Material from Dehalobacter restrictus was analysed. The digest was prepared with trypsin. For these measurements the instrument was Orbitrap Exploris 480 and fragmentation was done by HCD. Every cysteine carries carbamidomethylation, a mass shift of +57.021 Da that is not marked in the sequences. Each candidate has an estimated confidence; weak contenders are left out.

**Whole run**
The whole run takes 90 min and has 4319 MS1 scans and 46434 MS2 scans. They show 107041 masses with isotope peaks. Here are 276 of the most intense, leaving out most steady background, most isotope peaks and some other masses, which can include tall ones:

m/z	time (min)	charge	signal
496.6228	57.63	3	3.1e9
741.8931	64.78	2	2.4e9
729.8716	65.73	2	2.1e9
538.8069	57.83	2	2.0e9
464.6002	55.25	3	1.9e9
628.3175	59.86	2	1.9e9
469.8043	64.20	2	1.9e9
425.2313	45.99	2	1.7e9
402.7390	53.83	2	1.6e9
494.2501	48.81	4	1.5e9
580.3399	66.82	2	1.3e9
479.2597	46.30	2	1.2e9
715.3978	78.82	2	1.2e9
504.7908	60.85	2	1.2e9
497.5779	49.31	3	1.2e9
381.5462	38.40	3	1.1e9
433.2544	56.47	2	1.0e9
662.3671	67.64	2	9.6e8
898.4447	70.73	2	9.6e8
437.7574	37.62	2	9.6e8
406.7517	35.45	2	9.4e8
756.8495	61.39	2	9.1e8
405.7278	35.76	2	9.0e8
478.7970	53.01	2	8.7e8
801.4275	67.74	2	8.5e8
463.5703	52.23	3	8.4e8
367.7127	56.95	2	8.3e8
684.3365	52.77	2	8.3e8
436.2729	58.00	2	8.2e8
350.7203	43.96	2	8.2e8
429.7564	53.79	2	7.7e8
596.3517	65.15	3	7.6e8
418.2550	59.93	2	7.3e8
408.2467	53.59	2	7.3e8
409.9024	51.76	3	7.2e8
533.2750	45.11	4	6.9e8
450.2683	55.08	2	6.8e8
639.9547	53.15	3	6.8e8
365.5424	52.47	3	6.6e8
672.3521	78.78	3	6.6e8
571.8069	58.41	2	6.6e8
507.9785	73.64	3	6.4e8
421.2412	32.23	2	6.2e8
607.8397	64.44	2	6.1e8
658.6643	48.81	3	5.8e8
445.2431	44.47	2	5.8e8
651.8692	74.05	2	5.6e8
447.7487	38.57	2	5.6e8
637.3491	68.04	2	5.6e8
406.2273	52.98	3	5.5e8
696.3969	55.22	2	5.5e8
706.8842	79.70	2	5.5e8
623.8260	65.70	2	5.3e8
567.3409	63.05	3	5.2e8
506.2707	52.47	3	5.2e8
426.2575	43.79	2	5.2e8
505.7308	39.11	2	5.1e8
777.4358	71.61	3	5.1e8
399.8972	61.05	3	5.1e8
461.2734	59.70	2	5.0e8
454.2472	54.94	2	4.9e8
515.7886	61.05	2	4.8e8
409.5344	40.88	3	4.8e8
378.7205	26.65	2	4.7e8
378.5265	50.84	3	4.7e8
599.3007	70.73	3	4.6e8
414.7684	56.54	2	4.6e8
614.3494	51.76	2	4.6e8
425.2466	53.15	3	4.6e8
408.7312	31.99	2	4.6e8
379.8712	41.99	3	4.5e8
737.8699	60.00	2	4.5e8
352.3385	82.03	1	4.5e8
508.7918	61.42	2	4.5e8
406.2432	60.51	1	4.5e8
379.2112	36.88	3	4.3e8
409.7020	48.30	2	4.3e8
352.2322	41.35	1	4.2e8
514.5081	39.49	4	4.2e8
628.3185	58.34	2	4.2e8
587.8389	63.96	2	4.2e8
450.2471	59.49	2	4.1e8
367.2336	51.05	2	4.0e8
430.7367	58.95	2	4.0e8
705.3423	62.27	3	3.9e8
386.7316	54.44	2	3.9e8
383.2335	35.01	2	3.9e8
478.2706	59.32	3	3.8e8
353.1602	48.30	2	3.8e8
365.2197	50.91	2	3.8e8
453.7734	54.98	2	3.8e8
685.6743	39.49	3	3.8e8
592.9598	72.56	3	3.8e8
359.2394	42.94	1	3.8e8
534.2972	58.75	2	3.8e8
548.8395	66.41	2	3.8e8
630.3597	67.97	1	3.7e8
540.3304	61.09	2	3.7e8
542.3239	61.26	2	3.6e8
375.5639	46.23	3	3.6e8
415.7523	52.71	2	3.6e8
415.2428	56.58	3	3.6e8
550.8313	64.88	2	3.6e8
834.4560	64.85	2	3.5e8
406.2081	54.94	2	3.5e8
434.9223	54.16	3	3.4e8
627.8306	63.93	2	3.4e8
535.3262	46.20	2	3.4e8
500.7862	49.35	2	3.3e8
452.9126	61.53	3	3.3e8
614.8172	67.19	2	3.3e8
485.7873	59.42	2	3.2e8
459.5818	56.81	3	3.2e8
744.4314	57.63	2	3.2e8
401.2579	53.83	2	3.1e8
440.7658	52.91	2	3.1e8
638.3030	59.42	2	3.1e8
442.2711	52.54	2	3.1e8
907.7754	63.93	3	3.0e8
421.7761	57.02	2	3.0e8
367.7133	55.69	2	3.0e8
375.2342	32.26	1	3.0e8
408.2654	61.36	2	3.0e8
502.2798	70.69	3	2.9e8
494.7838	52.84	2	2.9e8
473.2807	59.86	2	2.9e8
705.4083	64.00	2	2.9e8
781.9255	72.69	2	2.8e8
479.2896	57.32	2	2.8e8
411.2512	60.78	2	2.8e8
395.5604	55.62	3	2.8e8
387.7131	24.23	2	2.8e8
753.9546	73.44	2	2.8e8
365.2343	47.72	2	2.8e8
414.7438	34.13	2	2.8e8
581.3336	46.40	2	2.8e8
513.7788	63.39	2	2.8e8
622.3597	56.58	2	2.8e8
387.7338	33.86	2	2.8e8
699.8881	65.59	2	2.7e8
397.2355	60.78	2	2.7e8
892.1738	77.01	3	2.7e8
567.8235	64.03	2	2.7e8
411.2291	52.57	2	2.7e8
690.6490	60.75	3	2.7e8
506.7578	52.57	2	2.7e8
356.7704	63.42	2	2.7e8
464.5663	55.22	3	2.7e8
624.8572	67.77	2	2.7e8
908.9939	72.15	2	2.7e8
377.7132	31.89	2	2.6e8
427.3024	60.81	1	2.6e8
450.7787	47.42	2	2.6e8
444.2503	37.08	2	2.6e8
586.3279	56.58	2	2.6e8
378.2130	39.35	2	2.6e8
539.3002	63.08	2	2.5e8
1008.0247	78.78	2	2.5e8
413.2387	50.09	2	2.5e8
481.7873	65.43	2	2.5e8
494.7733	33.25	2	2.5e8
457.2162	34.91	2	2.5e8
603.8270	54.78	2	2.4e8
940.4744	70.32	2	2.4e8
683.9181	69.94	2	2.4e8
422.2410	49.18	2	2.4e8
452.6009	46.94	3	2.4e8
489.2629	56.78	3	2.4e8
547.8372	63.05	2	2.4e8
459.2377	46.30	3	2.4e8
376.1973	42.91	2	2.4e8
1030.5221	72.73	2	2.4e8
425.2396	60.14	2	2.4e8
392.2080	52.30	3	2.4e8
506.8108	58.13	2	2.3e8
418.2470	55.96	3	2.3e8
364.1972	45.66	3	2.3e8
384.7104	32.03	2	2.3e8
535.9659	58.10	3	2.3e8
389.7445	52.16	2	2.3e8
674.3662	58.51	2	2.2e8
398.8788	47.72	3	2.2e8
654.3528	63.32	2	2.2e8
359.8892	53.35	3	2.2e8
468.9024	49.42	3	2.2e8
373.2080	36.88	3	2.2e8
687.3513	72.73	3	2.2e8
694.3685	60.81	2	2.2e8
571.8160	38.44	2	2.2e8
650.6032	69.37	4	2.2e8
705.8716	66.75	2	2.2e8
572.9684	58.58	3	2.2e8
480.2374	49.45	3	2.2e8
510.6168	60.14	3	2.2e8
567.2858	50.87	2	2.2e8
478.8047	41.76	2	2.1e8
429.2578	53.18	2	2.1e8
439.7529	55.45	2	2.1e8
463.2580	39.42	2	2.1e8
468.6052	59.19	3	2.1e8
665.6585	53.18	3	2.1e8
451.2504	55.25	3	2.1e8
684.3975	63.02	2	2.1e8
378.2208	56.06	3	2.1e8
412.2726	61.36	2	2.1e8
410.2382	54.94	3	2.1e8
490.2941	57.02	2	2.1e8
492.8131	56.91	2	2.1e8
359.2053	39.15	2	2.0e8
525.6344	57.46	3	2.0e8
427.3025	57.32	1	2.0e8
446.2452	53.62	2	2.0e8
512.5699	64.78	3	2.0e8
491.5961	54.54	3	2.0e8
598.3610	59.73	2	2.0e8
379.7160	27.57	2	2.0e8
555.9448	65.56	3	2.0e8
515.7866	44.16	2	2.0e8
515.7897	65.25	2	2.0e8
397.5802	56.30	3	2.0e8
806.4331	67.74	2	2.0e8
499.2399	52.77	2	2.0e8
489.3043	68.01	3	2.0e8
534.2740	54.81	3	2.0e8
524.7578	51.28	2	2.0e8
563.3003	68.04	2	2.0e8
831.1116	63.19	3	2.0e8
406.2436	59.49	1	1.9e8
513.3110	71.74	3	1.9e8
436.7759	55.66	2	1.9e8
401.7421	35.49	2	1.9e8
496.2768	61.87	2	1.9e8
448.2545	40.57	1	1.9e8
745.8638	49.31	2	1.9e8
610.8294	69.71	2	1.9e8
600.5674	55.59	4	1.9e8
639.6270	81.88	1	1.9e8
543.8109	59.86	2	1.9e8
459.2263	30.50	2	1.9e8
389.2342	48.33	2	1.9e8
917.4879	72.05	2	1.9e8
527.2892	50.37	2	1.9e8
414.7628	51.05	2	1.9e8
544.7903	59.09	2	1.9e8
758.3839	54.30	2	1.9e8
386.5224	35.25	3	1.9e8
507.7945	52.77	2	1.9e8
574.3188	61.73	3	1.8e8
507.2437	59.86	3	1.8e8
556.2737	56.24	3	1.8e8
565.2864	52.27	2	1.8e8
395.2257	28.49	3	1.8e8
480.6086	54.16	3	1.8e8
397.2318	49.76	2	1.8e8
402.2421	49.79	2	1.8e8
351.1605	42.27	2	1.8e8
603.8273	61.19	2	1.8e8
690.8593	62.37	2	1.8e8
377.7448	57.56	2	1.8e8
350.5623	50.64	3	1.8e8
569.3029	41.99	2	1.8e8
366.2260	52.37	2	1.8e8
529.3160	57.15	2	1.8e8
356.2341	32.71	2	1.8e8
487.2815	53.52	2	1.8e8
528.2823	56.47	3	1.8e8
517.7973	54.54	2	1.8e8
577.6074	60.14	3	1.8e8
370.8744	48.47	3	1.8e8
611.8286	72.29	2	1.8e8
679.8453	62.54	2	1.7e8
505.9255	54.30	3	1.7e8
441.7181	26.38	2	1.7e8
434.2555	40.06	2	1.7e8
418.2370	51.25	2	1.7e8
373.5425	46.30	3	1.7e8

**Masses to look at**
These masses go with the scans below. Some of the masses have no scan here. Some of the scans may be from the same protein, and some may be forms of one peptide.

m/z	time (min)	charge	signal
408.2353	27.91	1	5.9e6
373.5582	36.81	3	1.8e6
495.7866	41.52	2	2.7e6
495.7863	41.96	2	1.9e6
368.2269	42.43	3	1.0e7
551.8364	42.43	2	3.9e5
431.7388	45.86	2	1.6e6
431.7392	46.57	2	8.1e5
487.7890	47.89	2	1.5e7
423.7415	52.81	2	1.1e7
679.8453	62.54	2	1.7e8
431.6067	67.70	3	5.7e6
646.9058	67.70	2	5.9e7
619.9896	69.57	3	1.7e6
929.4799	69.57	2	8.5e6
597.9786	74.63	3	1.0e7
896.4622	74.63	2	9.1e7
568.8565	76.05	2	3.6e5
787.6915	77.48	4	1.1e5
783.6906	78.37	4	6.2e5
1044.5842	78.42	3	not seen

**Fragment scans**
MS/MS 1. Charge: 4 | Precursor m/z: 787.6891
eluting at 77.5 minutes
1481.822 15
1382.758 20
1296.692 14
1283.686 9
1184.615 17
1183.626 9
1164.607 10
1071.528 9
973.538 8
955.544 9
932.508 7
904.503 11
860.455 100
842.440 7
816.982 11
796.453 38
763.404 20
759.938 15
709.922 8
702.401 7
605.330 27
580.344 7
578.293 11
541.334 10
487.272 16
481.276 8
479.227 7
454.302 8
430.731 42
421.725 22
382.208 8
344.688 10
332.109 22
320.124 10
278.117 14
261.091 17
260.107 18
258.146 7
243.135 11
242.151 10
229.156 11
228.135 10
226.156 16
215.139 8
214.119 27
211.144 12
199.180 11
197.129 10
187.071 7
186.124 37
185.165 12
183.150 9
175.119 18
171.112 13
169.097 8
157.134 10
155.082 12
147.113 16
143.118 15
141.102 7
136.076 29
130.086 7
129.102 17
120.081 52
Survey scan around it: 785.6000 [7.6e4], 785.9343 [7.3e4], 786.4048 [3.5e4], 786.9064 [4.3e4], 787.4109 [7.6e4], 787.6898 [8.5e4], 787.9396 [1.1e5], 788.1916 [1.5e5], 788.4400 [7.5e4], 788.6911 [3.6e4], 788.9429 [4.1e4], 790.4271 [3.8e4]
Assigned peaks:
147.113	y1+ +K
605.330	y5+
763.404	y7+ +GT
382.208	y7++
860.455	y8+ +P
430.731	y8++
973.538	y9+ +L
487.272	y9++
214.119	b2+ +NV
759.938	b15++
129.102	y1-H2O+
130.086	y1-NH3+
541.334	y5-CH4SO+
344.688	y6-H2O++
796.453	y8-CH4SO+
842.440	y8-H2O+
421.725	y8-H2O++
479.227	b6-NH3+
578.293	b7-NH3+
186.124	a2+
228.135	int. AGV
332.109	int. TDD
Possible identities:
  NVGPAGVVVVIIREDLITDDVLPGTPTM[Oxidation]LK (tentative, 60%)
From: Phosphoserine aminotransferase (serC, A0A857DEW4), if the peptide is right

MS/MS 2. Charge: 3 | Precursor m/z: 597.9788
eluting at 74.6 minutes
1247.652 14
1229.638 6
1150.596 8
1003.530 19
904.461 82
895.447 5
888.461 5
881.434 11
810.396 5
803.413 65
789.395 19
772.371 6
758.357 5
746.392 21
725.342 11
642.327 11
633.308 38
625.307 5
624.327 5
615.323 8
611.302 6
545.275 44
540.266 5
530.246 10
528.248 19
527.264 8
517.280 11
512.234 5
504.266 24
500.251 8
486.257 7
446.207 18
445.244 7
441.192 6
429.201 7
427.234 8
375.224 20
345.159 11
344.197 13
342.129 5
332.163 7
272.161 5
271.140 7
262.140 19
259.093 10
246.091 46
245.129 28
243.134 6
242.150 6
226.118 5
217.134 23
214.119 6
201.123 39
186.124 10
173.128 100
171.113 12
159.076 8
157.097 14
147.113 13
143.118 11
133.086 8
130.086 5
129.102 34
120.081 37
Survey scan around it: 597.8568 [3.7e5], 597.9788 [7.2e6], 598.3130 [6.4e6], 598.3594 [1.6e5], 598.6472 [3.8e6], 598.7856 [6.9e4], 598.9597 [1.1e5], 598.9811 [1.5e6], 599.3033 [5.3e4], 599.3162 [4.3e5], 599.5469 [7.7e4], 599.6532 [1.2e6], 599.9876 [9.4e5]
Assigned peaks:
147.113	y1+ +K
262.140	y2+ +D
375.224	y3+ +L
504.266	y4+ +E
633.308	y5+ +E
746.392	y6+ +L
803.413	y7+ +G
904.461	y8+ +T
1003.530	y9+ +V
1150.596	y10+ +F
1247.652	y11+ +P
624.327	y11++
201.123	b2+ +SL
332.163	b3+ +M
446.207	b4+ +N
545.275	b5+ +V
642.327	b6+ +P
789.395	b7+ +F
888.461	b8+ +V
129.102	y1-H2O+
130.086	y1-NH3+
486.257	y4-H2O+
1229.638	y11-H2O+
615.323	y11-H2O++
527.264	b5-H2O+
528.248	b5-NH3+
772.371	b7-NH3+
173.128	a2+
517.280	a5+
143.118	int. GL-CO
159.076	int. TG
171.113	int. GL
186.124	int. NV-CO
214.119	int. NV
217.134	int. PF-CO
243.134	int. LE
245.129	int. PF
246.091	int. MN
259.093	int. EE
272.161	int. TGL
344.197	int. VPF
345.159	int. MNV
429.201	int. GLEE
445.244	int. PFVT
120.081	imm F
Possible identities:
  SLMNVPFVTGLEELDK (firm, 99%)
From: Phosphoserine aminotransferase (serC, A0A857DEW4)

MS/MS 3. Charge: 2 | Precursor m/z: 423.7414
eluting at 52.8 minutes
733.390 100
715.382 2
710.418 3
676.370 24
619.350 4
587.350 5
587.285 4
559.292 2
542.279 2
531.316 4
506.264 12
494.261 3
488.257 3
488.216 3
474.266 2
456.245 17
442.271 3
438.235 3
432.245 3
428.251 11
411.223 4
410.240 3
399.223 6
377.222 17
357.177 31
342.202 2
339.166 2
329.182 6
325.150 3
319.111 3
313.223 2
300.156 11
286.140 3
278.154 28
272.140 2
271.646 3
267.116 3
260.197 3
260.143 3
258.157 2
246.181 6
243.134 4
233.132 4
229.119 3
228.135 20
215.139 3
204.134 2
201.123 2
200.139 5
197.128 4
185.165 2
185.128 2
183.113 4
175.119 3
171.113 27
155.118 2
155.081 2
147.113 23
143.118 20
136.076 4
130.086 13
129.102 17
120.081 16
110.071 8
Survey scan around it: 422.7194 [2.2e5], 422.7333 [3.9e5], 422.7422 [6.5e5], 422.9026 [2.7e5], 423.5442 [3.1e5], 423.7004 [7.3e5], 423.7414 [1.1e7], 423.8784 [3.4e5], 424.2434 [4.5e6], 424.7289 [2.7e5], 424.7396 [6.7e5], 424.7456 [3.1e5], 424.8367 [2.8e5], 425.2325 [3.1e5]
Assigned peaks:
147.113	y1+ +K
278.154	y2+ +M
377.222	y3+ +V
506.264	y4+ +E
619.350	y5+ +L
676.370	y6+ +G
733.390	y7+ +G
171.113	b2+ +LG
228.135	b3+ +G
129.102	y1-H2O+
130.086	y1-NH3+
260.143	y2-H2O+
488.257	y4-H2O+
715.382	y7-H2O+
143.118	a2+
200.139	a3+
201.123	int. EV-CO
215.139	int. LE-CO
229.119	int. EV
243.134	int. LE
300.156	int. GLE
342.202	int. LEV
357.177	int. GGLE
399.223	int. GLEV
Possible identities:
  LGGLEVMK (firm, 99%)
From: Phosphoserine aminotransferase (serC, A0A857DEW4)

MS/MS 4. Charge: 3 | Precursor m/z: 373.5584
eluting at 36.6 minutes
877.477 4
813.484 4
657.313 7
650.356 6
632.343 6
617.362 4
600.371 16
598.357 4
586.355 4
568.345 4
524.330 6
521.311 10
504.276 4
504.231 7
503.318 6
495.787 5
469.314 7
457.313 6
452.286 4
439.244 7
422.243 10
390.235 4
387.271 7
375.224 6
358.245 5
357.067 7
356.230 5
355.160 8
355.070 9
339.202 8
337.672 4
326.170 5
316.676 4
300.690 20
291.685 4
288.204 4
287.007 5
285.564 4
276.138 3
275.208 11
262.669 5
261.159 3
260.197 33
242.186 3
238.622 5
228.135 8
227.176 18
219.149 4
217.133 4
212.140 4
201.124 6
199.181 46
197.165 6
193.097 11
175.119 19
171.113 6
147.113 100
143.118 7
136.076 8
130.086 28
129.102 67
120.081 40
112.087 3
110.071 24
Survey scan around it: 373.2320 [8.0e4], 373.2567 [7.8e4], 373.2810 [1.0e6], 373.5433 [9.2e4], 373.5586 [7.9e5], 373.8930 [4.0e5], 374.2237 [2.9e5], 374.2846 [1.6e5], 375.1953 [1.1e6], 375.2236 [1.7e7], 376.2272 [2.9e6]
Assigned peaks:
147.113	y1+ +K
275.208	y2+ +K
422.243	y3+ +M[Oxidation]
521.311	y4+ +V
261.159	y4++
650.356	y5+ +E
877.477	y8+ +GGL
439.244	y8++
495.787	y9++ +L
242.186	b2+ +KL
356.230	b4+ +GG
469.314	b5+ +L
598.357	b6+ +E
129.102	y1-H2O+
130.086	y1-NH3+
358.245	y3-CH4SO+
457.313	y4-CH4SO+
586.355	y5-CH4SO+
632.343	y5-H2O+
316.676	y5-H2O++
813.484	y8-CH4SO+
339.202	b4-NH3+
452.286	b5-NH3+
228.135	int. LGG
Possible identities:
  KLGGLEVM[Oxidation]KK (firm, 99%)
From: Phosphoserine aminotransferase (serC, A0A857DEW4)

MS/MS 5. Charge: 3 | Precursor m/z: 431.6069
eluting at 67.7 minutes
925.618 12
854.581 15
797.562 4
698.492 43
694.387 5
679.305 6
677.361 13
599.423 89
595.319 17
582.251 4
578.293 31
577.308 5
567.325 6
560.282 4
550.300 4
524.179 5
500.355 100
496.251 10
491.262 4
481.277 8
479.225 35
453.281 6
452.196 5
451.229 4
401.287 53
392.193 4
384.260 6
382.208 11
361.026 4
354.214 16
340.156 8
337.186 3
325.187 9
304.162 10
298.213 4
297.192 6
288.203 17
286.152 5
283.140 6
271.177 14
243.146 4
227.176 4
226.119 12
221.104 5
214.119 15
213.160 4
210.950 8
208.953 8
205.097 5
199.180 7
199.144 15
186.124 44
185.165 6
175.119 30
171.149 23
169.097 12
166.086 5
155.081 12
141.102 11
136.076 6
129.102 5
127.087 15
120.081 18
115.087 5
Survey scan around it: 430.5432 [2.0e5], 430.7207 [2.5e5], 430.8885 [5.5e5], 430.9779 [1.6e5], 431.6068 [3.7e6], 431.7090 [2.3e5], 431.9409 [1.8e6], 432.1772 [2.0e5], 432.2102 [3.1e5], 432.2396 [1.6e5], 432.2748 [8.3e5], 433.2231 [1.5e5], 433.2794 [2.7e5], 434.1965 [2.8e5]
Assigned peaks:
175.119	y1+ +R
288.203	y2+ +I
401.287	y3+ +I
500.355	y4+ +V
599.423	y5+ +V
698.492	y6+ +V
797.562	y7+ +V
854.581	y8+ +G
925.618	y9+ +A
214.119	b2+ +NV
496.251	b6+
595.319	b7+ +V
694.387	b8+ +V
271.177	y2-NH3+
384.260	y3-NH3+
479.225	b6-NH3+
577.308	b7-H2O+
578.293	b7-NH3+
677.361	b8-NH3+
186.124	a2+
243.146	a3+
567.325	a7+
127.087	int. GP-CO
141.102	int. PA-CO
155.081	int. GP
169.097	int. PA
171.149	int. VV-CO
185.165	int. VI-CO
199.144	int. VV
199.180	int. II-CO
213.160	int. VI
226.119	int. GPA
227.176	int. II
283.140	int. GPAG
298.213	int. VVV
325.187	int. VGPA
Possible identities:
  NVGPAGVVVVIIR (firm, 99%)
From: Phosphoserine aminotransferase (serC, A0A857DEW4)

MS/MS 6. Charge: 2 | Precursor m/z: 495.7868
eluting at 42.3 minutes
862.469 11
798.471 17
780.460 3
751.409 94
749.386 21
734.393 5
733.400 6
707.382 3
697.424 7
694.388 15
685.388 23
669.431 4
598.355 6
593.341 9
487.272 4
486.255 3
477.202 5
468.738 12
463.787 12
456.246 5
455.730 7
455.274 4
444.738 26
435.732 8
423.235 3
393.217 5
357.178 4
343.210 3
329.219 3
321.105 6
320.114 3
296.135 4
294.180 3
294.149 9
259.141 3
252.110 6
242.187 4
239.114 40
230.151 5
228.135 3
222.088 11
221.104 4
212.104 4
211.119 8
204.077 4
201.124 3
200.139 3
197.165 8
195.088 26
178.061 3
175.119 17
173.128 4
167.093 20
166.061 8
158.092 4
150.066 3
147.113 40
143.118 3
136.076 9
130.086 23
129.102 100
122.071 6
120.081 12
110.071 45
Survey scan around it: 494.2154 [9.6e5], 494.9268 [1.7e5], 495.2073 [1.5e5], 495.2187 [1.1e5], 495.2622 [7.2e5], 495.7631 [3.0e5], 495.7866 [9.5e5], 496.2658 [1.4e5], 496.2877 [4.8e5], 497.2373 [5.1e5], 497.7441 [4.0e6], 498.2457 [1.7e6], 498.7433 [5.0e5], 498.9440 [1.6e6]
Compared with scan 4, this peptide measures about 128.09 Da lighter. Recurring here: that scan's b2+, b6+ and y1+. Shifted by that mass: that scan's y3+ to 294.149 (y2+ here), y4+ to 393.217 (y3+ here), y8+ to 749.386 (y7+ here).
Assigned peaks:
147.113	y1+ +K
294.149	y2+ +M[Oxidation]
393.217	y3+ +V
749.386	y7+
862.469	y8+ +L
242.187	b2+ +KL
598.355	b6+
697.424	b7+ +V
129.102	y1-H2O+
130.086	y1-NH3+
230.151	y2-CH4SO+
329.219	y3-CH4SO+
685.388	y7-CH4SO+
798.471	y8-CH4SO+
780.460	b8-CH4SO+
669.431	a7+
463.787	p-CH4SO++
487.272	p-NH3++
Possible identities:
  KLGGLEVM[Oxidation]K (firm, 99%)
From: Phosphoserine aminotransferase (serC, A0A857DEW4)
Probable second peptide in the scan: THGTGLFTR (2+), giving y1+ 175.119, b2+ 239.114, b3+ 296.135, y3+ 423.235, y5+ 593.341, y6+ 694.388, y7+ 751.409

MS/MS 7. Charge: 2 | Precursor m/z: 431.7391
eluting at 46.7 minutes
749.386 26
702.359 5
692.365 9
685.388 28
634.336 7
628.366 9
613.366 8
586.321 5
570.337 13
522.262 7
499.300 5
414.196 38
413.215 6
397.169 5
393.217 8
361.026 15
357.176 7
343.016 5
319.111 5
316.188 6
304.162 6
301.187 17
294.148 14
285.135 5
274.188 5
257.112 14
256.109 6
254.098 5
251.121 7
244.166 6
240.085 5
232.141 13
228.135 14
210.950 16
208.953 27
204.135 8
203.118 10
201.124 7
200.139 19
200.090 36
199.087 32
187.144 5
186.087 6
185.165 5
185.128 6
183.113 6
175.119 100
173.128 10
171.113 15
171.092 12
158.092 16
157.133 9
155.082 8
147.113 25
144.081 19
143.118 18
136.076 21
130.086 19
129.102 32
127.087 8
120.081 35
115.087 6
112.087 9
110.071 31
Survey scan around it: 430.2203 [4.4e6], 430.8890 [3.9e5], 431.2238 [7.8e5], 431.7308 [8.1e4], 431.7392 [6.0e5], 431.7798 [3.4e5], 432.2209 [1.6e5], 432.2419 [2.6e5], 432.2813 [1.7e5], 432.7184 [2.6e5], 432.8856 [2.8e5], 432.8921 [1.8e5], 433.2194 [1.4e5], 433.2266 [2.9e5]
Relative to scan 3, the neutral mass is about 16.00 Da heavier. Shared peaks include scan 3's b2+, b3+ and y1+. Moved by the same mass: scan 3's y2+ to 294.148, y3+ to 393.217, y4+ to 522.262, y6+ to 692.365, y7+ to 749.386.
Assigned peaks:
147.113	y1+ +K
294.148	y2+ +M[Oxidation]
393.217	y3+ +V
522.262	y4+ +E
692.365	y6+ +GL
749.386	y7+ +G
171.113	b2+ +LG
228.135	b3+ +G
129.102	y1-H2O+
130.086	y1-NH3+
628.366	y6-CH4SO+
685.388	y7-CH4SO+
143.118	a2+
200.139	a3+
Possible identities:
  LGGLEVM[Oxidation]K (firm, 99%)
From: Phosphoserine aminotransferase (serC, A0A857DEW4)

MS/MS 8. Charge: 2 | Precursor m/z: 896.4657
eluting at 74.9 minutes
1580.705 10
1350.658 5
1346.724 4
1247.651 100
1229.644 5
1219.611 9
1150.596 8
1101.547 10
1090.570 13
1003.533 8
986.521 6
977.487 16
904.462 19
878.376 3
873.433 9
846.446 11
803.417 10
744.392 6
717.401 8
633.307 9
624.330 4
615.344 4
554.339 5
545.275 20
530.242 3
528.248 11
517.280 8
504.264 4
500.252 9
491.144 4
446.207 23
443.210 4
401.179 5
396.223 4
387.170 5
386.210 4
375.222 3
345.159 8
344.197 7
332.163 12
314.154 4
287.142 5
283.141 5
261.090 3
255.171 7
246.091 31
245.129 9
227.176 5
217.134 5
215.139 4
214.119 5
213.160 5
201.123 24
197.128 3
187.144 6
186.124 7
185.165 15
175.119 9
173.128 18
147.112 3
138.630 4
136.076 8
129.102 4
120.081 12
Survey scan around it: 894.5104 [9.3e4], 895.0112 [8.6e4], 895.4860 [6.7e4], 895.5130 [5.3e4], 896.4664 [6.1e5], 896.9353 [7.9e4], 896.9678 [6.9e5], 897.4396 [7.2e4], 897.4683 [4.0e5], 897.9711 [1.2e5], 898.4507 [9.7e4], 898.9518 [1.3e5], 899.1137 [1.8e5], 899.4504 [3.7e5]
The same neutral mass as scan 2, at another charge and at about the same time. Shared peaks include scan 2's y4+, y5+, y7+, y8+, y9+, y10+, y11+ and y11++.
Assigned peaks:
147.112	y1+ +K
375.222	y3+ +LD
504.264	y4+ +E
633.307	y5+ +E
803.417	y7+ +GL
904.462	y8+ +T
1003.533	y9+ +V
1150.596	y10+ +F
1247.651	y11+ +P
624.330	y11++
1346.724	y12+ +V
201.123	b2+ +SL
332.163	b3+ +M
446.207	b4+ +N
545.275	b5+ +V
129.102	y1-H2O+
1229.644	y11-H2O+
314.154	b3-H2O+
528.248	b5-NH3+
173.128	a2+
517.280	a5+
186.124	int. NV-CO
197.128	int. VP
214.119	int. NV
217.134	int. PF-CO
245.129	int. PF
246.091	int. MN
344.197	int. VPF
345.159	int. MNV
120.081	imm F
Possible identities:
  SLMNVPFVTGLEELDK (firm, 99%)
From: Phosphoserine aminotransferase (serC, A0A857DEW4)

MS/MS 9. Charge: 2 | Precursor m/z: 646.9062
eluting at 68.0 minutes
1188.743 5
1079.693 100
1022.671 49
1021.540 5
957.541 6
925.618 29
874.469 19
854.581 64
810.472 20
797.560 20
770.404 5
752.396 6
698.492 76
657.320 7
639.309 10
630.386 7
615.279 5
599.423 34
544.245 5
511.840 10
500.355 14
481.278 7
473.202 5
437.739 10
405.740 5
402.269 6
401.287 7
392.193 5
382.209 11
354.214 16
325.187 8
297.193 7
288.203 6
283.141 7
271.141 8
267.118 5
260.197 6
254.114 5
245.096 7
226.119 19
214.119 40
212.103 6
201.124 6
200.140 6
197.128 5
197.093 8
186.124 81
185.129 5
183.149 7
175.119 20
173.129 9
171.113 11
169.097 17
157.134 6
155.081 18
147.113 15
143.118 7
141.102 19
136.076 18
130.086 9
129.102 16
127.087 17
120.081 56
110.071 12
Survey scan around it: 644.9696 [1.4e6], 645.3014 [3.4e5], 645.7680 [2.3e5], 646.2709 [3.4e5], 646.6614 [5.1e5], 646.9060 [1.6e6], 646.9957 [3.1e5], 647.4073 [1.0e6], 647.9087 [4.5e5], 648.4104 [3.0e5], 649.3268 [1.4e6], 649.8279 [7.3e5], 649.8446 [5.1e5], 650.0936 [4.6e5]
The same neutral mass as scan 5, in a different charge state and at about the same time. The peaks in common include that scan's y2+, y3+, y4+, y5+, y6+, y7+, y8+ and y9+.
Assigned peaks:
175.119	y1+ +R
288.203	y2+ +I
401.287	y3+ +I
500.355	y4+ +V
599.423	y5+ +V
698.492	y6+ +V
797.560	y7+ +V
854.581	y8+ +G
925.618	y9+ +A
1022.671	y10+ +P
511.840	y10++
1079.693	y11+ +G
214.119	b2+ +NV
271.141	b3+ +G
197.093	b2-NH3+
254.114	b3-NH3+
186.124	a2+
127.087	int. GP-CO
141.102	int. PA-CO
155.081	int. GP
169.097	int. PA
226.119	int. GPA
283.141	int. GPAG
325.187	int. VGPA
Possible identities:
  NVGPAGVVVVIIR (firm, 99%)
From: Phosphoserine aminotransferase (serC, A0A857DEW4)
Probable second peptide in the scan: LGEGTGAALM[Oxidation]FPM[Oxidation]VEAALK (3+), giving y1+ 147.113, b2+ 171.113, y2+ 260.197, y4+ 402.269, y6+ 630.386, b8+ 657.320, b9+ 770.404, y8+ 874.469, y9+ 1021.540

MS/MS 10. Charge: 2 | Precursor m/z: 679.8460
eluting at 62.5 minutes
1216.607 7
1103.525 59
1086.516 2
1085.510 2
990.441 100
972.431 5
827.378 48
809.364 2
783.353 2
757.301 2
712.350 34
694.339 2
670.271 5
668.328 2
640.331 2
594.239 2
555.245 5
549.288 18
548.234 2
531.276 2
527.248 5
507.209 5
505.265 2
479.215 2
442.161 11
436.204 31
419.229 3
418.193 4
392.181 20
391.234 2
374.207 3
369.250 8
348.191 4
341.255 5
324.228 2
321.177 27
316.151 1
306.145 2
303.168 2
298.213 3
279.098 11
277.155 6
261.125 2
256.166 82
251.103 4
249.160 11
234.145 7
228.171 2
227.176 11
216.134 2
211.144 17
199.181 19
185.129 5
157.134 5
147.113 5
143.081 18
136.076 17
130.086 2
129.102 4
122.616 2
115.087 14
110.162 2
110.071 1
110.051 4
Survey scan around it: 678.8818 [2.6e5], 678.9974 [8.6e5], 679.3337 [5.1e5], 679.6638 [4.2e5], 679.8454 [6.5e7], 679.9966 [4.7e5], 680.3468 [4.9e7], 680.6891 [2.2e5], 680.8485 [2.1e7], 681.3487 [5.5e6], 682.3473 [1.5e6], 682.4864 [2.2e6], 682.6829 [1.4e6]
Assigned peaks:
147.113	y1+ +K
234.145	y2+ +S
321.177	y3+ +S
436.204	y4+ +D
549.288	y5+ +L
712.350	y6+ +Y
827.378	y7+ +D
990.441	y8+ +Y
1103.525	y9+ +L
1216.607	y10+ +I
143.081	b2+ +AA
256.166	b3+ +I
369.250	b4+ +L
129.102	y1-H2O+
130.086	y1-NH3+
216.134	y2-H2O+
303.168	y3-H2O+
418.193	y4-H2O+
531.276	y5-H2O+
694.339	y6-H2O+
809.364	y7-H2O+
972.431	y8-H2O+
1085.510	y9-H2O+
115.087	a2+
228.171	a3+
341.255	a4+
157.134	int. AI-CO
185.129	int. AI
199.181	int. IL-CO
227.176	int. IL
249.160	int. LY-CO
251.103	int. YD-CO
277.155	int. LY
279.098	int. YD
298.213	int. AIL
316.151	int. LDS
392.181	int. LYD
442.161	int. YDY
479.215	int. YLDS
505.265	int. ILYD
507.209	int. DYLD
555.245	int. LYDY
136.076	imm Y
1086.516	y9-H2O+ 13C
Possible identities:
  AAILYDYLDSSK (firm, 99%)
From: Phosphoserine aminotransferase (serC, A0A857DEW4)

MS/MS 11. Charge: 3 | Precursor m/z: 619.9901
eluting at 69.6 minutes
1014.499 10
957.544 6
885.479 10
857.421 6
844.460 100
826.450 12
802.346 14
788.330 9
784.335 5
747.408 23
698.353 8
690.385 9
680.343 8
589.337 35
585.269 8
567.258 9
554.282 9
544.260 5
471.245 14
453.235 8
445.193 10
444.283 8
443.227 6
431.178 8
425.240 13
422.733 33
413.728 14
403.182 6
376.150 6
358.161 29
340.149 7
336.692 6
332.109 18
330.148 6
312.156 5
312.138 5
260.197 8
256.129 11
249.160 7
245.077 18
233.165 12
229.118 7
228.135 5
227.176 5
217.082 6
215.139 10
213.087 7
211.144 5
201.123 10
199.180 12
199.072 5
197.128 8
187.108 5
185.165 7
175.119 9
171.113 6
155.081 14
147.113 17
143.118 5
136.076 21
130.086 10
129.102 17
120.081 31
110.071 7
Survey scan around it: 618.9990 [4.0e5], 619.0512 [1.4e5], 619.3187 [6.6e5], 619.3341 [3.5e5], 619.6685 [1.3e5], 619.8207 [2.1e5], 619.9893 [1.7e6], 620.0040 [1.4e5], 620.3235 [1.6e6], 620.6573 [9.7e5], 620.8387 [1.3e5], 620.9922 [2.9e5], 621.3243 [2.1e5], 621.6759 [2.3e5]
Assigned peaks:
147.113	y1+ +K
260.197	y2+ +L
589.337	y5+ +PTM
690.385	y6+ +T
747.408	y7+ +G
844.460	y8+ +P
422.733	y8++
957.544	y9+ +L
245.077	b2+ +ED
358.161	b3+ +L
471.245	b4+ +I
802.346	b7+ +TDD
1014.499	b9+ +VL
129.102	y1-H2O+
130.086	y1-NH3+
336.692	y6-H2O++
826.450	y8-H2O+
413.728	y8-H2O++
340.149	b3-H2O+
453.235	b4-H2O+
554.282	b5-H2O+
784.335	b7-H2O+
217.082	a2+
155.081	int. PG
197.128	int. IT-H2O
199.180	int. LI-CO
201.123	int. DL-CO
211.144	int. LP
215.139	int. IT
227.176	int. LI
229.118	int. DL
256.129	int. PGT
312.138	int. PTM-H2O
330.148	int. PTM
332.109	int. TDD
425.240	int. DVLP
431.178	int. TDDV
445.193	int. ITDD
585.269	int. PGTPTM
Possible identities:
  EDLITDDVLPGTPTMLK (firm, 99%)
From: Phosphoserine aminotransferase (serC, A0A857DEW4)

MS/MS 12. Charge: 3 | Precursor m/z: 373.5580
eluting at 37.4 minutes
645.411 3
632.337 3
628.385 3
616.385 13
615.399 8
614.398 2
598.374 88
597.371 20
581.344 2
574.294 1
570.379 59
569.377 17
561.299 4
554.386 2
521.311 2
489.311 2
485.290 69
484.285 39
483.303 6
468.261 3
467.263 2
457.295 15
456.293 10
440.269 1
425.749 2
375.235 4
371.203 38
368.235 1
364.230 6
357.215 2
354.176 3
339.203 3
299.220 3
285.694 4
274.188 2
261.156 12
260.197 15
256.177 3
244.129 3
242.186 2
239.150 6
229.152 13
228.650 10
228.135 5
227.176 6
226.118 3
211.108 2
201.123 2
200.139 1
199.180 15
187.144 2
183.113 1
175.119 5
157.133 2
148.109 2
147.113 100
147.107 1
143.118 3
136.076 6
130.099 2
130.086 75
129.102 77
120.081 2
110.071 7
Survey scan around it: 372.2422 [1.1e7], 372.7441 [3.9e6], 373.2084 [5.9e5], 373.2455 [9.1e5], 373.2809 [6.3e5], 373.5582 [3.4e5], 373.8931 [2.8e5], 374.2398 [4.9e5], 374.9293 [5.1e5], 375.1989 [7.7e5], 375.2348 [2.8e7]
The same precursor as scan 4. Recurring here: that scan's b2+, y1+, y4+ and y4++.
Assigned peaks:
147.113	y1+ +K
521.311	y4+ +VM[Oxidation]K
261.156	y4++
242.186	b2+ +KL
129.102	y1-H2O+
130.086	y1-NH3+
632.337	y5-H2O+
339.203	b4-NH3+
228.135	int. LGG
Possible identities:
  KLGGLEVM[Oxidation]KK (fair, 80%)
From: Phosphoserine aminotransferase (serC, A0A857DEW4), if the peptide is right

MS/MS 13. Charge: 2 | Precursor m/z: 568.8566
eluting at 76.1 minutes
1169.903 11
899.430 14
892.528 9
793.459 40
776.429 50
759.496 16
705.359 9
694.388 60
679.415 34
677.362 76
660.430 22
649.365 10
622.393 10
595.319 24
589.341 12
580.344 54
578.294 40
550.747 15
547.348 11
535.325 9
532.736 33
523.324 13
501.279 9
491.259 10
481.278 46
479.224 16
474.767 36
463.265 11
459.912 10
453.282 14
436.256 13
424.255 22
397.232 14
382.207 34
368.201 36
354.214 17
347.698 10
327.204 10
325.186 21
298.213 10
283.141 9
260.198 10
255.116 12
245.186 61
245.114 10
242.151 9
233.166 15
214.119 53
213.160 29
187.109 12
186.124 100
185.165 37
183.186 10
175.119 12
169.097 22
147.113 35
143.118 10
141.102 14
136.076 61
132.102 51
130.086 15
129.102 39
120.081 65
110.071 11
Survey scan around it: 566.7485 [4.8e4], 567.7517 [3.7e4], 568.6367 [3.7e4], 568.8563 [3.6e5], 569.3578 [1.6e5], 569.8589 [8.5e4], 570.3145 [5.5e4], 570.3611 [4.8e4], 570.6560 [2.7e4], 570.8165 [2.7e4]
Relative to scan 9, this peptide measures about 156.10 Da lighter. Shared peaks include that scan's b2+. Moved by the same mass: that scan's y2+ to 132.102 (y1+ here), y3+ to 245.186 (y2+ here).
Assigned peaks:
132.102	y1+ +I
245.186	y2+ +I
214.119	b2+ +NV
595.319	b7+
694.388	b8+ +V
793.459	b9+ +V
892.528	b10+ +V
479.224	b6-NH3+
578.294	b7-NH3+
677.362	b8-NH3+
776.429	b9-NH3+
186.124	a2+
283.141	int. GPAG
298.213	int. VVV
325.186	int. VGPA
327.204	int. AGVV
424.255	int. PAGVV
523.324	int. PAGVVV
Possible identities:
  NVGPAGVVVVII (firm, 99%)
From: Phosphoserine aminotransferase (serC, A0A857DEW4)

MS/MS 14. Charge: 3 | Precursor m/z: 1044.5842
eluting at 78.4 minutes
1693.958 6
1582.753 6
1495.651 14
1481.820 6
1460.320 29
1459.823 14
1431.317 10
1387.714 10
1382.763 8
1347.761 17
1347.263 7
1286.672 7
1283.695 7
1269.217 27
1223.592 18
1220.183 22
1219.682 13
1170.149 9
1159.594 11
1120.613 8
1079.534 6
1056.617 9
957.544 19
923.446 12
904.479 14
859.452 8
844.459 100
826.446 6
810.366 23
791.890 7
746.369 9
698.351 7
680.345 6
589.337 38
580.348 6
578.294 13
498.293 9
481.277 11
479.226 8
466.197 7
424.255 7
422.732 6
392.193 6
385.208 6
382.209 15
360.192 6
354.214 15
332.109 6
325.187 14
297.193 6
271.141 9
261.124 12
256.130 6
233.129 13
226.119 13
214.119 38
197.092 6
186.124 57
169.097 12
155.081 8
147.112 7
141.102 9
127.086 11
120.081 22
Compared with scan 11, this peptide measures about 1273.78 Da heavier. Recurring here: scan 11's y1+, y5+, y8+, y8++ and y9+.
Assigned peaks:
147.112	y1+ +K
589.337	y5+
844.459	y8+ +PGT
422.732	y8++
957.544	y9+ +L
1056.617	y10+ +V
1286.672	y12+ +DD
1387.714	y13+ +T
1120.613	y20++
1170.149	y21++ +V
1219.682	y22++ +V
1269.217	y23++ +V
1347.263	y25++ +GV
1431.317	y27++ +PA
1459.823	y28++ +G
214.119	b2+ +NV
271.141	b3+ +G
826.446	y8-H2O+
197.092	b2-NH3+
479.226	b6-NH3+
578.294	b7-NH3+
186.124	a2+
127.086	int. GP-CO
141.102	int. PA-CO
155.081	int. GP
169.097	int. PA
226.119	int. GPA
256.130	int. PGT
325.187	int. VGPA
332.109	int. TDD
424.255	int. PAGVV
1220.183	y22++ 13C
1347.761	y25++ 13C
1460.320	y28++ 13C
Possible identities:
  NVGPAGVVVVIIREDLITDDVLPGTPTMLK (firm, 99%)
From: Phosphoserine aminotransferase (serC, A0A857DEW4)

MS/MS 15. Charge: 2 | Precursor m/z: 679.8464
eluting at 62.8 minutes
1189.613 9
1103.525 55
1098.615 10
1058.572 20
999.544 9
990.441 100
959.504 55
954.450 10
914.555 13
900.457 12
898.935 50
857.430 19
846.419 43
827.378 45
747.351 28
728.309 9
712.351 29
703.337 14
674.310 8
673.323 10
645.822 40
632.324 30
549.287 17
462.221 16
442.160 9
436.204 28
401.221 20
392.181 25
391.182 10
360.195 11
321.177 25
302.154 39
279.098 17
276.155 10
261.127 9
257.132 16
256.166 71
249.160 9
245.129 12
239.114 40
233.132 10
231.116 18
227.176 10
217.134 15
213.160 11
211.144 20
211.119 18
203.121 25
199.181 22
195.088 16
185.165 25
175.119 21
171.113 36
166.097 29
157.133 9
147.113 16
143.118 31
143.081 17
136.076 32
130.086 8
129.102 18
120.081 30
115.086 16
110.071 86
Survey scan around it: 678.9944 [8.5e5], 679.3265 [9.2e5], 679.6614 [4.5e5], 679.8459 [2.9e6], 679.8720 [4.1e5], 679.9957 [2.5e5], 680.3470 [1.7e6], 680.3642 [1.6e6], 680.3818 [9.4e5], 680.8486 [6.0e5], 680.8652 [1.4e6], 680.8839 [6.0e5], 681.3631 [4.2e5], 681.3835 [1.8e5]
The same precursor as scan 10 and at about the same time. Shared peaks include that scan's y1+, y3+, y4+, y5+, y6+, y7+, y8+ and y9+.
Assigned peaks:
147.113	y1+ +K
321.177	y3+ +SS
436.204	y4+ +D
549.287	y5+ +L
712.351	y6+ +Y
827.378	y7+ +D
990.441	y8+ +Y
1103.525	y9+ +L
143.081	b2+ +AA
256.166	b3+ +I
129.102	y1-H2O+
130.086	y1-NH3+
115.086	a2+
392.181	int. LYD
442.160	int. YDY
136.076	imm Y
Possible identities:
  AAILYDYLDSSK (firm, 99%)
From: Phosphoserine aminotransferase (serC, A0A857DEW4)
Probable second peptide in the scan: AVMVIVDGLADEK (2+), giving b2+ 171.113, y2+ 276.155, b3+ 302.154, y3+ 391.182, b4+ 401.221, y4+ 462.221, y6+ 632.324, y7+ 747.351, y8+ 846.419, y9+ 959.504, y10+ 1058.572, y11+ 1189.613

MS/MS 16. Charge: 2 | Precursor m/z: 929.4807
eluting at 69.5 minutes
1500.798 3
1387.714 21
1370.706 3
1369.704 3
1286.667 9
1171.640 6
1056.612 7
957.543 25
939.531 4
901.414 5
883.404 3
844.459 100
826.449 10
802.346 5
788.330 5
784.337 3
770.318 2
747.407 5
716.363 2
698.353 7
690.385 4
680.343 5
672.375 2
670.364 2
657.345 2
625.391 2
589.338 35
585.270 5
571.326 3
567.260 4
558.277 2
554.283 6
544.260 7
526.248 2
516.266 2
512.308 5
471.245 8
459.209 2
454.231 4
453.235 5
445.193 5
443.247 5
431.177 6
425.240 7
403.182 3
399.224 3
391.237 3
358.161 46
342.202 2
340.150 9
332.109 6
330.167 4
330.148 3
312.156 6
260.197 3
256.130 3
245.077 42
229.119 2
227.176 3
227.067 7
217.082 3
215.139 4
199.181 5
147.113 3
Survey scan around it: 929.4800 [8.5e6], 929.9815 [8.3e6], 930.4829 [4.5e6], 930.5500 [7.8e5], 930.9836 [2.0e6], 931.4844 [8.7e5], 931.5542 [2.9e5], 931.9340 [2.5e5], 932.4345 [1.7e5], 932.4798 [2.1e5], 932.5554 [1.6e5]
Same neutral mass as scan 11, at another charge and at about the same time. Recurring here: that scan's b7+, y1+, y2+, y5+, y6+, y7+, y8+ and y9+.
Assigned peaks:
147.113	y1+ +K
260.197	y2+ +L
391.237	y3+ +M
589.338	y5+ +PT
690.385	y6+ +T
747.407	y7+ +G
844.459	y8+ +P
957.543	y9+ +L
1056.612	y10+ +V
1171.640	y11+ +D
1286.667	y12+ +D
1387.714	y13+ +T
1500.798	y14+ +I
245.077	b2+ +ED
358.161	b3+ +L
471.245	b4+ +I
802.346	b7+ +TDD
901.414	b8+ +V
571.326	y5-H2O+
672.375	y6-H2O+
826.449	y8-H2O+
939.531	y9-H2O+
1369.704	y13-H2O+
227.067	b2-H2O+
340.150	b3-H2O+
453.235	b4-H2O+
554.283	b5-H2O+
784.337	b7-H2O+
883.404	b8-H2O+
217.082	a2+
330.167	a3+
443.247	a4+
199.181	int. LI-CO
215.139	int. IT
227.176	int. LI
229.119	int. DL
256.130	int. PGT
330.148	int. PTM
332.109	int. TDD
342.202	int. DLI
425.240	int. DVLP
431.177	int. TDDV
445.193	int. ITDD
454.231	int. PGTPT
585.270	int. PGTPTM
1370.706	y13-H2O+ 13C
Possible identities:
  EDLITDDVLPGTPTMLK (firm, 99%)
From: Phosphoserine aminotransferase (serC, A0A857DEW4)

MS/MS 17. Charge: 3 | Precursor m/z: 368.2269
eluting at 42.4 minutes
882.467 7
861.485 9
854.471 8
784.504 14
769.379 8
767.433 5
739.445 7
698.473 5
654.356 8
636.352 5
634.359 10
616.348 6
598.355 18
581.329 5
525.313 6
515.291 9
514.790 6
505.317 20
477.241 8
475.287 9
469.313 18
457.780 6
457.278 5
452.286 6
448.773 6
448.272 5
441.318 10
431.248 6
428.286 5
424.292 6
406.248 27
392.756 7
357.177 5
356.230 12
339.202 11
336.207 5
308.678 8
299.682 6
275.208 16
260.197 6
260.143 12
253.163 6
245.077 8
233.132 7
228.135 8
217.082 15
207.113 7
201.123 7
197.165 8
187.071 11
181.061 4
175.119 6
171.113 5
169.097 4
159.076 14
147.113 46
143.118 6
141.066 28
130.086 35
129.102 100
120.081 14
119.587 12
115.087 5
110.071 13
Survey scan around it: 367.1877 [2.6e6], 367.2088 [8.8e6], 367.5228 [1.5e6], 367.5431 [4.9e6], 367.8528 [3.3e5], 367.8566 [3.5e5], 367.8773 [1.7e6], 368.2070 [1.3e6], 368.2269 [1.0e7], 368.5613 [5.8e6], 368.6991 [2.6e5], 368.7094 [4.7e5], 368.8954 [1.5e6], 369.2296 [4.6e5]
Compared with scan 4, the neutral mass is about 15.99 Da lighter. Shared peaks include scan 4's b4+, b5+, b6+, y1+ and y2+. Moved by the same mass, divided by the ion's charge: that scan's y3+ to 406.248, y4+ to 505.317, y4++ to 253.163, y5+ to 634.359, y8+ to 861.485.
Assigned peaks:
147.113	y1+ +K
275.208	y2+ +K
406.248	y3+ +M
505.317	y4+ +V
253.163	y4++
634.359	y5+ +E
861.485	y8+ +GGL
431.248	y8++
356.230	b4+
469.313	b5+ +L
598.355	b6+ +E
299.682	b6++
129.102	y1-H2O+
130.086	y1-NH3+
616.348	y5-H2O+
308.678	y5-H2O++
339.202	b4-NH3+
452.286	b5-NH3+
581.329	b6-NH3+
441.318	a5+
228.135	int. LGG
357.177	int. GGLE
Possible identities:
  KLGGLEVMKK (firm, 99%)
From: Phosphoserine aminotransferase (serC, A0A857DEW4)

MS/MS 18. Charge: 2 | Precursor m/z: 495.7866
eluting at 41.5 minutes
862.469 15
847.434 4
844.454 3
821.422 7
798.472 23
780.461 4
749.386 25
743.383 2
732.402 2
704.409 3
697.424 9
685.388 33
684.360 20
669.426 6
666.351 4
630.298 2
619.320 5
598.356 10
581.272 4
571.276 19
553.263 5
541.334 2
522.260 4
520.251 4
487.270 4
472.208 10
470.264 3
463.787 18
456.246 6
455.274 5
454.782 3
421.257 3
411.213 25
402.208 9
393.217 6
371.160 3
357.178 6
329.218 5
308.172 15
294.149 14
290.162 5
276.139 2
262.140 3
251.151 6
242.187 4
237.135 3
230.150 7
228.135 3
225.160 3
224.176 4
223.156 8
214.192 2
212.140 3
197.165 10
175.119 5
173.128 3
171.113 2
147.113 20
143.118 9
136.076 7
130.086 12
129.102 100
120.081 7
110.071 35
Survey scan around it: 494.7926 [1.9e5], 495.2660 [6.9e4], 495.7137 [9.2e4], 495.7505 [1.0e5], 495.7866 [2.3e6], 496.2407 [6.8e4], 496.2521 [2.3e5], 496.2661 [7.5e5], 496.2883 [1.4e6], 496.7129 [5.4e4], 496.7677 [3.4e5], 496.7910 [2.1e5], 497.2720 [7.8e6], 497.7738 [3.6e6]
The same precursor as scan 6. Shared peaks include scan 6's b2+, b6+, b7+, y1+, y2+, y3+, y7+ and y8+.
Assigned peaks:
147.113	y1+ +K
294.149	y2+ +M[Oxidation]
393.217	y3+ +V
522.260	y4+ +E
749.386	y7+ +GGL
862.469	y8+ +L
242.187	b2+ +KL
598.356	b6+
697.424	b7+ +V
844.454	b8+ +M[Oxidation]
129.102	y1-H2O+
130.086	y1-NH3+
230.150	y2-CH4SO+
276.139	y2-H2O+
329.218	y3-CH4SO+
685.388	y7-CH4SO+
798.472	y8-CH4SO+
224.176	b2-H2O+
225.160	b2-NH3+
780.461	b8-CH4SO+
214.192	a2+
669.426	a7+
463.787	p-CH4SO++
487.270	p-NH3++
228.135	int. LGG
357.178	int. GGLE
Possible identities:
  KLGGLEVM[Oxidation]K (firm, 99%)
From: Phosphoserine aminotransferase (serC, A0A857DEW4)

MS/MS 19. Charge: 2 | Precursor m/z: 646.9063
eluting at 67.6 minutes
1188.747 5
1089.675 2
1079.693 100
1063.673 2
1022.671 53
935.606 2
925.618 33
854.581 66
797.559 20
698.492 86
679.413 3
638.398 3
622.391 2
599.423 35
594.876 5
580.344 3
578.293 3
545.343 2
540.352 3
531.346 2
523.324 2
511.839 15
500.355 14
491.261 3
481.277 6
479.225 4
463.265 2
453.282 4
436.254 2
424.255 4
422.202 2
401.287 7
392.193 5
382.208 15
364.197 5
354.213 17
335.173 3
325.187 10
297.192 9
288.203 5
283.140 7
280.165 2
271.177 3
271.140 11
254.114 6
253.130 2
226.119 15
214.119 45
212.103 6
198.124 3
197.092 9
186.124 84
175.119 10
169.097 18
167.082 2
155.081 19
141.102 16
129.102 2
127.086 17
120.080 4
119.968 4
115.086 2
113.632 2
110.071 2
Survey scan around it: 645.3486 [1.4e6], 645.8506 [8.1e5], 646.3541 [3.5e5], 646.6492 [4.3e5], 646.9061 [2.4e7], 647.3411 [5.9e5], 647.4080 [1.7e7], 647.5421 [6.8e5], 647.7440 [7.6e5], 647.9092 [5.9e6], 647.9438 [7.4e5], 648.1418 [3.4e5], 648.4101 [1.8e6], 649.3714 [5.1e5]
The same precursor as scan 9 and at about the same time. Recurring here: scan 9's y5+, y6+, y7+, y8+, y9+, y10+, y10++ and y11+.
Assigned peaks:
175.119	y1+ +R
288.203	y2+ +I
401.287	y3+ +I
500.355	y4+ +V
599.423	y5+ +V
698.492	y6+ +V
797.559	y7+ +V
854.581	y8+ +G
925.618	y9+ +A
1022.671	y10+ +P
511.839	y10++
1079.693	y11+ +G
540.352	y11++
214.119	b2+ +NV
271.140	b3+ +G
271.177	y2-NH3+
197.092	b2-NH3+
253.130	b3-H2O+
254.114	b3-NH3+
422.202	b5-NH3+
479.225	b6-NH3+
578.293	b7-NH3+
186.124	a2+
638.398	p-NH3++
127.086	int. GP-CO
141.102	int. PA-CO
155.081	int. GP
169.097	int. PA
226.119	int. GPA
283.140	int. GPAG
325.187	int. VGPA
424.255	int. PAGVV
523.324	int. PAGVVV
Possible identities:
  NVGPAGVVVVIIR (firm, 99%)
From: Phosphoserine aminotransferase (serC, A0A857DEW4)

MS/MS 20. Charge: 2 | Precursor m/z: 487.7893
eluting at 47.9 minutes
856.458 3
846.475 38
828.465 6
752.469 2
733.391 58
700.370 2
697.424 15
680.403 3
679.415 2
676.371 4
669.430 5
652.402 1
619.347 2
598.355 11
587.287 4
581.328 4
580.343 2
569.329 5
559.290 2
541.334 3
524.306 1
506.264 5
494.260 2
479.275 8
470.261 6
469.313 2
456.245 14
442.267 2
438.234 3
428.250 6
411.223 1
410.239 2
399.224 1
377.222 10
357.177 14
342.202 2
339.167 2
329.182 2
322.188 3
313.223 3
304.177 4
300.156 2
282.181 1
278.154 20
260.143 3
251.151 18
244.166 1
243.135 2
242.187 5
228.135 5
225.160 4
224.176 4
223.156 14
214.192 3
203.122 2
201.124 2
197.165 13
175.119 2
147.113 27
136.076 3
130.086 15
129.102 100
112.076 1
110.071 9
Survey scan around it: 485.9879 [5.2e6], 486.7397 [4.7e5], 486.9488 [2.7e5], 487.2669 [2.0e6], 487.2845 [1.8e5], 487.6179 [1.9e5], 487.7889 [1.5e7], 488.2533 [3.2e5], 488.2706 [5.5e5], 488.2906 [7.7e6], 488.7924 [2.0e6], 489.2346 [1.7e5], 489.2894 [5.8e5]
Relative to scan 18, this peptide measures about 15.99 Da lighter. Shared peaks include scan 18's b2+, b6+, b7+ and y1+. Shifted by that mass: scan 18's b8+ to 828.465, y2+ to 278.154, y3+ to 377.222, y4+ to 506.264, y7+ to 733.391.
Assigned peaks:
147.113	y1+ +K
278.154	y2+ +M
377.222	y3+ +V
506.264	y4+ +E
619.347	y5+ +L
676.371	y6+ +G
733.391	y7+ +G
846.475	y8+ +L
242.187	b2+ +KL
469.313	b5+ +GGL
598.355	b6+ +E
697.424	b7+ +V
828.465	b8+ +M
129.102	y1-H2O+
130.086	y1-NH3+
260.143	y2-H2O+
224.176	b2-H2O+
225.160	b2-NH3+
282.181	b3-NH3+
580.343	b6-H2O+
581.328	b6-NH3+
679.415	b7-H2O+
680.403	b7-NH3+
214.192	a2+
669.430	a7+
479.275	p-NH3++
228.135	int. LGG
243.135	int. LE
300.156	int. GLE
342.202	int. LEV
357.177	int. GGLE
399.224	int. GLEV
Possible identities:
  KLGGLEVMK (firm, 99%)
From: Phosphoserine aminotransferase (serC, A0A857DEW4)

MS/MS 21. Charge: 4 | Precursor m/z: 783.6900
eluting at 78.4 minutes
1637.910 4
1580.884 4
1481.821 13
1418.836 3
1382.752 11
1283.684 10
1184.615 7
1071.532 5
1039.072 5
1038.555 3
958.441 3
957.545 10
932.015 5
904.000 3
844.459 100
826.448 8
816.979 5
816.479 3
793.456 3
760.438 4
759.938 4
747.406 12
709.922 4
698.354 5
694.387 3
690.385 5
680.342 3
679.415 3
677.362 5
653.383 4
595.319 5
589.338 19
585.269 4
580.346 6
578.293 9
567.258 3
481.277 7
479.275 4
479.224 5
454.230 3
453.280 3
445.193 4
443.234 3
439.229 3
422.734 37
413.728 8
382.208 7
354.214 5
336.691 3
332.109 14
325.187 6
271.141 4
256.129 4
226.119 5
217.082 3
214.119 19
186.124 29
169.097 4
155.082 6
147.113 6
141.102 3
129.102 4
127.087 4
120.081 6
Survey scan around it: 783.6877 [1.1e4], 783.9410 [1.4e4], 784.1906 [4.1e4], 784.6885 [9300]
Same neutral mass as scan 14, in a different charge state and at about the same time. The peaks in common include that scan's b2+, b3+, y1+, y5+, y8+, y8++ and y9+.
Assigned peaks:
147.113	y1+ +K
589.338	y5+
690.385	y6+ +T
747.406	y7+ +G
844.459	y8+ +P
422.734	y8++
957.545	y9+ +L
479.275	y9++
214.119	b2+ +NV
271.141	b3+ +G
439.229	b5+ +PA
595.319	b7+ +GV
694.387	b8+ +V
793.456	b9+ +V
759.938	b15++
816.479	b16++ +L
129.102	y1-H2O+
336.691	y6-H2O++
826.448	y8-H2O+
413.728	y8-H2O++
479.224	b6-NH3+
578.293	b7-NH3+
677.362	b8-NH3+
186.124	a2+
127.087	int. GP-CO
141.102	int. PA-CO
155.082	int. GP
169.097	int. PA
217.082	int. TD
226.119	int. GPA
256.129	int. PGT
325.187	int. VGPA
332.109	int. TDD
443.234	int. PTML
445.193	int. ITDD
454.230	int. PGTPT
585.269	int. PGTPTM
760.438	b15++ 13C
816.979	b16++ 13C
Possible identities:
  NVGPAGVVVVIIREDLITDDVLPGTPTMLK (firm, 99%)
From: Phosphoserine aminotransferase (serC, A0A857DEW4)

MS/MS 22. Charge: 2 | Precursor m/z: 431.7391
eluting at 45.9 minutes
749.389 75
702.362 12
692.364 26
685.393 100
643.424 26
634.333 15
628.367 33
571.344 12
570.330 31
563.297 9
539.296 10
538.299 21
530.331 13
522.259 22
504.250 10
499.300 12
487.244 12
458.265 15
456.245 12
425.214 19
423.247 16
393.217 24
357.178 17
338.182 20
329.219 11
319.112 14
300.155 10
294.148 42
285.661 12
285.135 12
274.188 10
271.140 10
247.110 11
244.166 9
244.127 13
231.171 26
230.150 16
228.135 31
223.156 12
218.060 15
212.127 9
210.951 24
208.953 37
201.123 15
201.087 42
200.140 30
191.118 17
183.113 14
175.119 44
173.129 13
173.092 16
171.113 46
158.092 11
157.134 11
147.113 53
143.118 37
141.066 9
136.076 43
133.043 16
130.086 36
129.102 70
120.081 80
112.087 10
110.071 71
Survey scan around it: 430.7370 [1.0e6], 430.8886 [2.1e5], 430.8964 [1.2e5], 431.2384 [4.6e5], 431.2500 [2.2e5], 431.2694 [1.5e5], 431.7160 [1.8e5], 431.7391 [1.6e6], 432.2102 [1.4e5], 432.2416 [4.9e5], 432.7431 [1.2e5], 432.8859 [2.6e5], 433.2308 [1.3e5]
The same precursor as scan 7. Shared peaks include that scan's b2+, b3+, y1+, y2+, y3+, y4+, y6+ and y7+.
Assigned peaks:
147.113	y1+ +K
294.148	y2+ +M[Oxidation]
393.217	y3+ +V
522.259	y4+ +E
692.364	y6+ +GL
749.389	y7+ +G
171.113	b2+ +LG
228.135	b3+ +G
129.102	y1-H2O+
130.086	y1-NH3+
230.150	y2-CH4SO+
329.219	y3-CH4SO+
458.265	y4-CH4SO+
504.250	y4-H2O+
571.344	y5-CH4SO+
628.367	y6-CH4SO+
685.393	y7-CH4SO+
143.118	a2+
200.140	a3+
300.155	int. GLE
357.178	int. GGLE
Possible identities:
  LGGLEVM[Oxidation]K (firm, 99%)
From: Phosphoserine aminotransferase (serC, A0A857DEW4)

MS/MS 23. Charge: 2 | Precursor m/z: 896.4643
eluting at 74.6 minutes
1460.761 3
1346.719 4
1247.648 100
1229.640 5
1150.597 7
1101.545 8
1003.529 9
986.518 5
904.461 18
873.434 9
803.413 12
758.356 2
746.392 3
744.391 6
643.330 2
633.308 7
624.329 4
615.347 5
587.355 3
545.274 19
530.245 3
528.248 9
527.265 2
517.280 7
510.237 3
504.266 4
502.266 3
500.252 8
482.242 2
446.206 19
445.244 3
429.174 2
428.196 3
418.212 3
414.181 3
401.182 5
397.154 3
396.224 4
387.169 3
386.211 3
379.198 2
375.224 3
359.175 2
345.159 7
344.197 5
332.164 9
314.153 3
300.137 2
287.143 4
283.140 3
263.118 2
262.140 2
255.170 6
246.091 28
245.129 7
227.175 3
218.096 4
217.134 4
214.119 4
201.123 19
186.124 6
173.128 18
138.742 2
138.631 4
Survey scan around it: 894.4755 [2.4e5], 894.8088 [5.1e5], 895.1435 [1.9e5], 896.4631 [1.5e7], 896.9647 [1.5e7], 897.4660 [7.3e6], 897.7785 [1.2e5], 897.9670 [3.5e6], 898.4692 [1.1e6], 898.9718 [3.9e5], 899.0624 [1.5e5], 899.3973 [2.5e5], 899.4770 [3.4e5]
The same neutral mass as scan 2, in a different charge state and at about the same time. Recurring here: scan 2's y5+, y6+, y7+, y8+, y9+, y10+, y11+ and y11++.
Assigned peaks:
262.140	y2+ +DK
375.224	y3+ +L
504.266	y4+ +E
633.308	y5+ +E
746.392	y6+ +L
803.413	y7+ +G
904.461	y8+ +T
1003.529	y9+ +V
502.266	y9++
1150.597	y10+ +F
1247.648	y11+ +P
624.329	y11++
1346.719	y12+ +V
1460.761	y13+ +N
201.123	b2+ +SL
332.164	b3+ +M
446.206	b4+ +N
545.274	b5+ +V
1229.640	y11-H2O+
314.153	b3-H2O+
428.196	b4-H2O+
527.265	b5-H2O+
528.248	b5-NH3+
173.128	a2+
418.212	a4+
517.280	a5+
186.124	int. NV-CO
214.119	int. NV
217.134	int. PF-CO
218.096	int. MN-CO
245.129	int. PF
246.091	int. MN
344.197	int. VPF
345.159	int. MNV
359.175	int. LMN
445.244	int. PFVT
615.347	int. PFVTGL
Possible identities:
  SLMNVPFVTGLEELDK (firm, 99%)
From: Phosphoserine aminotransferase (serC, A0A857DEW4)

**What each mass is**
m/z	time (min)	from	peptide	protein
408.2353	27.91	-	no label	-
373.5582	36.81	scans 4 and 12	KLGGLEVM[Oxidation]KK	serC
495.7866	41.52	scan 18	KLGGLEVM[Oxidation]K	serC
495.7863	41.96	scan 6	KLGGLEVM[Oxidation]K	serC
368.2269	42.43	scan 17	KLGGLEVMKK	serC
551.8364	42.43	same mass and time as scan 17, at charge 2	KLGGLEVMKK	serC
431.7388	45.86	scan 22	LGGLEVM[Oxidation]K	serC
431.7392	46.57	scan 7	LGGLEVM[Oxidation]K	serC
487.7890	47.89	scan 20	KLGGLEVMK	serC
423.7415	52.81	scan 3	LGGLEVMK	serC
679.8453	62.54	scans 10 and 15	AAILYDYLDSSK	serC
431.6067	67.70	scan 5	NVGPAGVVVVIIR	serC
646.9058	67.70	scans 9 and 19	NVGPAGVVVVIIR	serC
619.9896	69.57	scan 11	EDLITDDVLPGTPTMLK	serC
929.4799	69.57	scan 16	EDLITDDVLPGTPTMLK	serC
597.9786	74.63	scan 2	SLMNVPFVTGLEELDK	serC
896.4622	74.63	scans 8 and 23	SLMNVPFVTGLEELDK	serC
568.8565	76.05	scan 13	NVGPAGVVVVII	serC
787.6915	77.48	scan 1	NVGPAGVVVVIIREDLITDDVLPGTPTM[Oxidation]LK (uncertain)	serC, if the peptide is right
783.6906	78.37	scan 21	NVGPAGVVVVIIREDLITDDVLPGTPTMLK	serC
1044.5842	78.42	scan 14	NVGPAGVVVVIIREDLITDDVLPGTPTMLK	serC

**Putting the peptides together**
- Scans 2, 3, 4, 5, 6, 7, 8, 9, 10, 11, 13, 14, 15, 16, 17, 18, 19, 20, 21, 22 and 23: 9 peptides of Phosphoserine aminotransferase (serC, A0A857DEW4). These scans cover residues 196-225, 256-265, 271-282 and 294-309 of its 360 residues. Scans 1 and 12 may belong here too.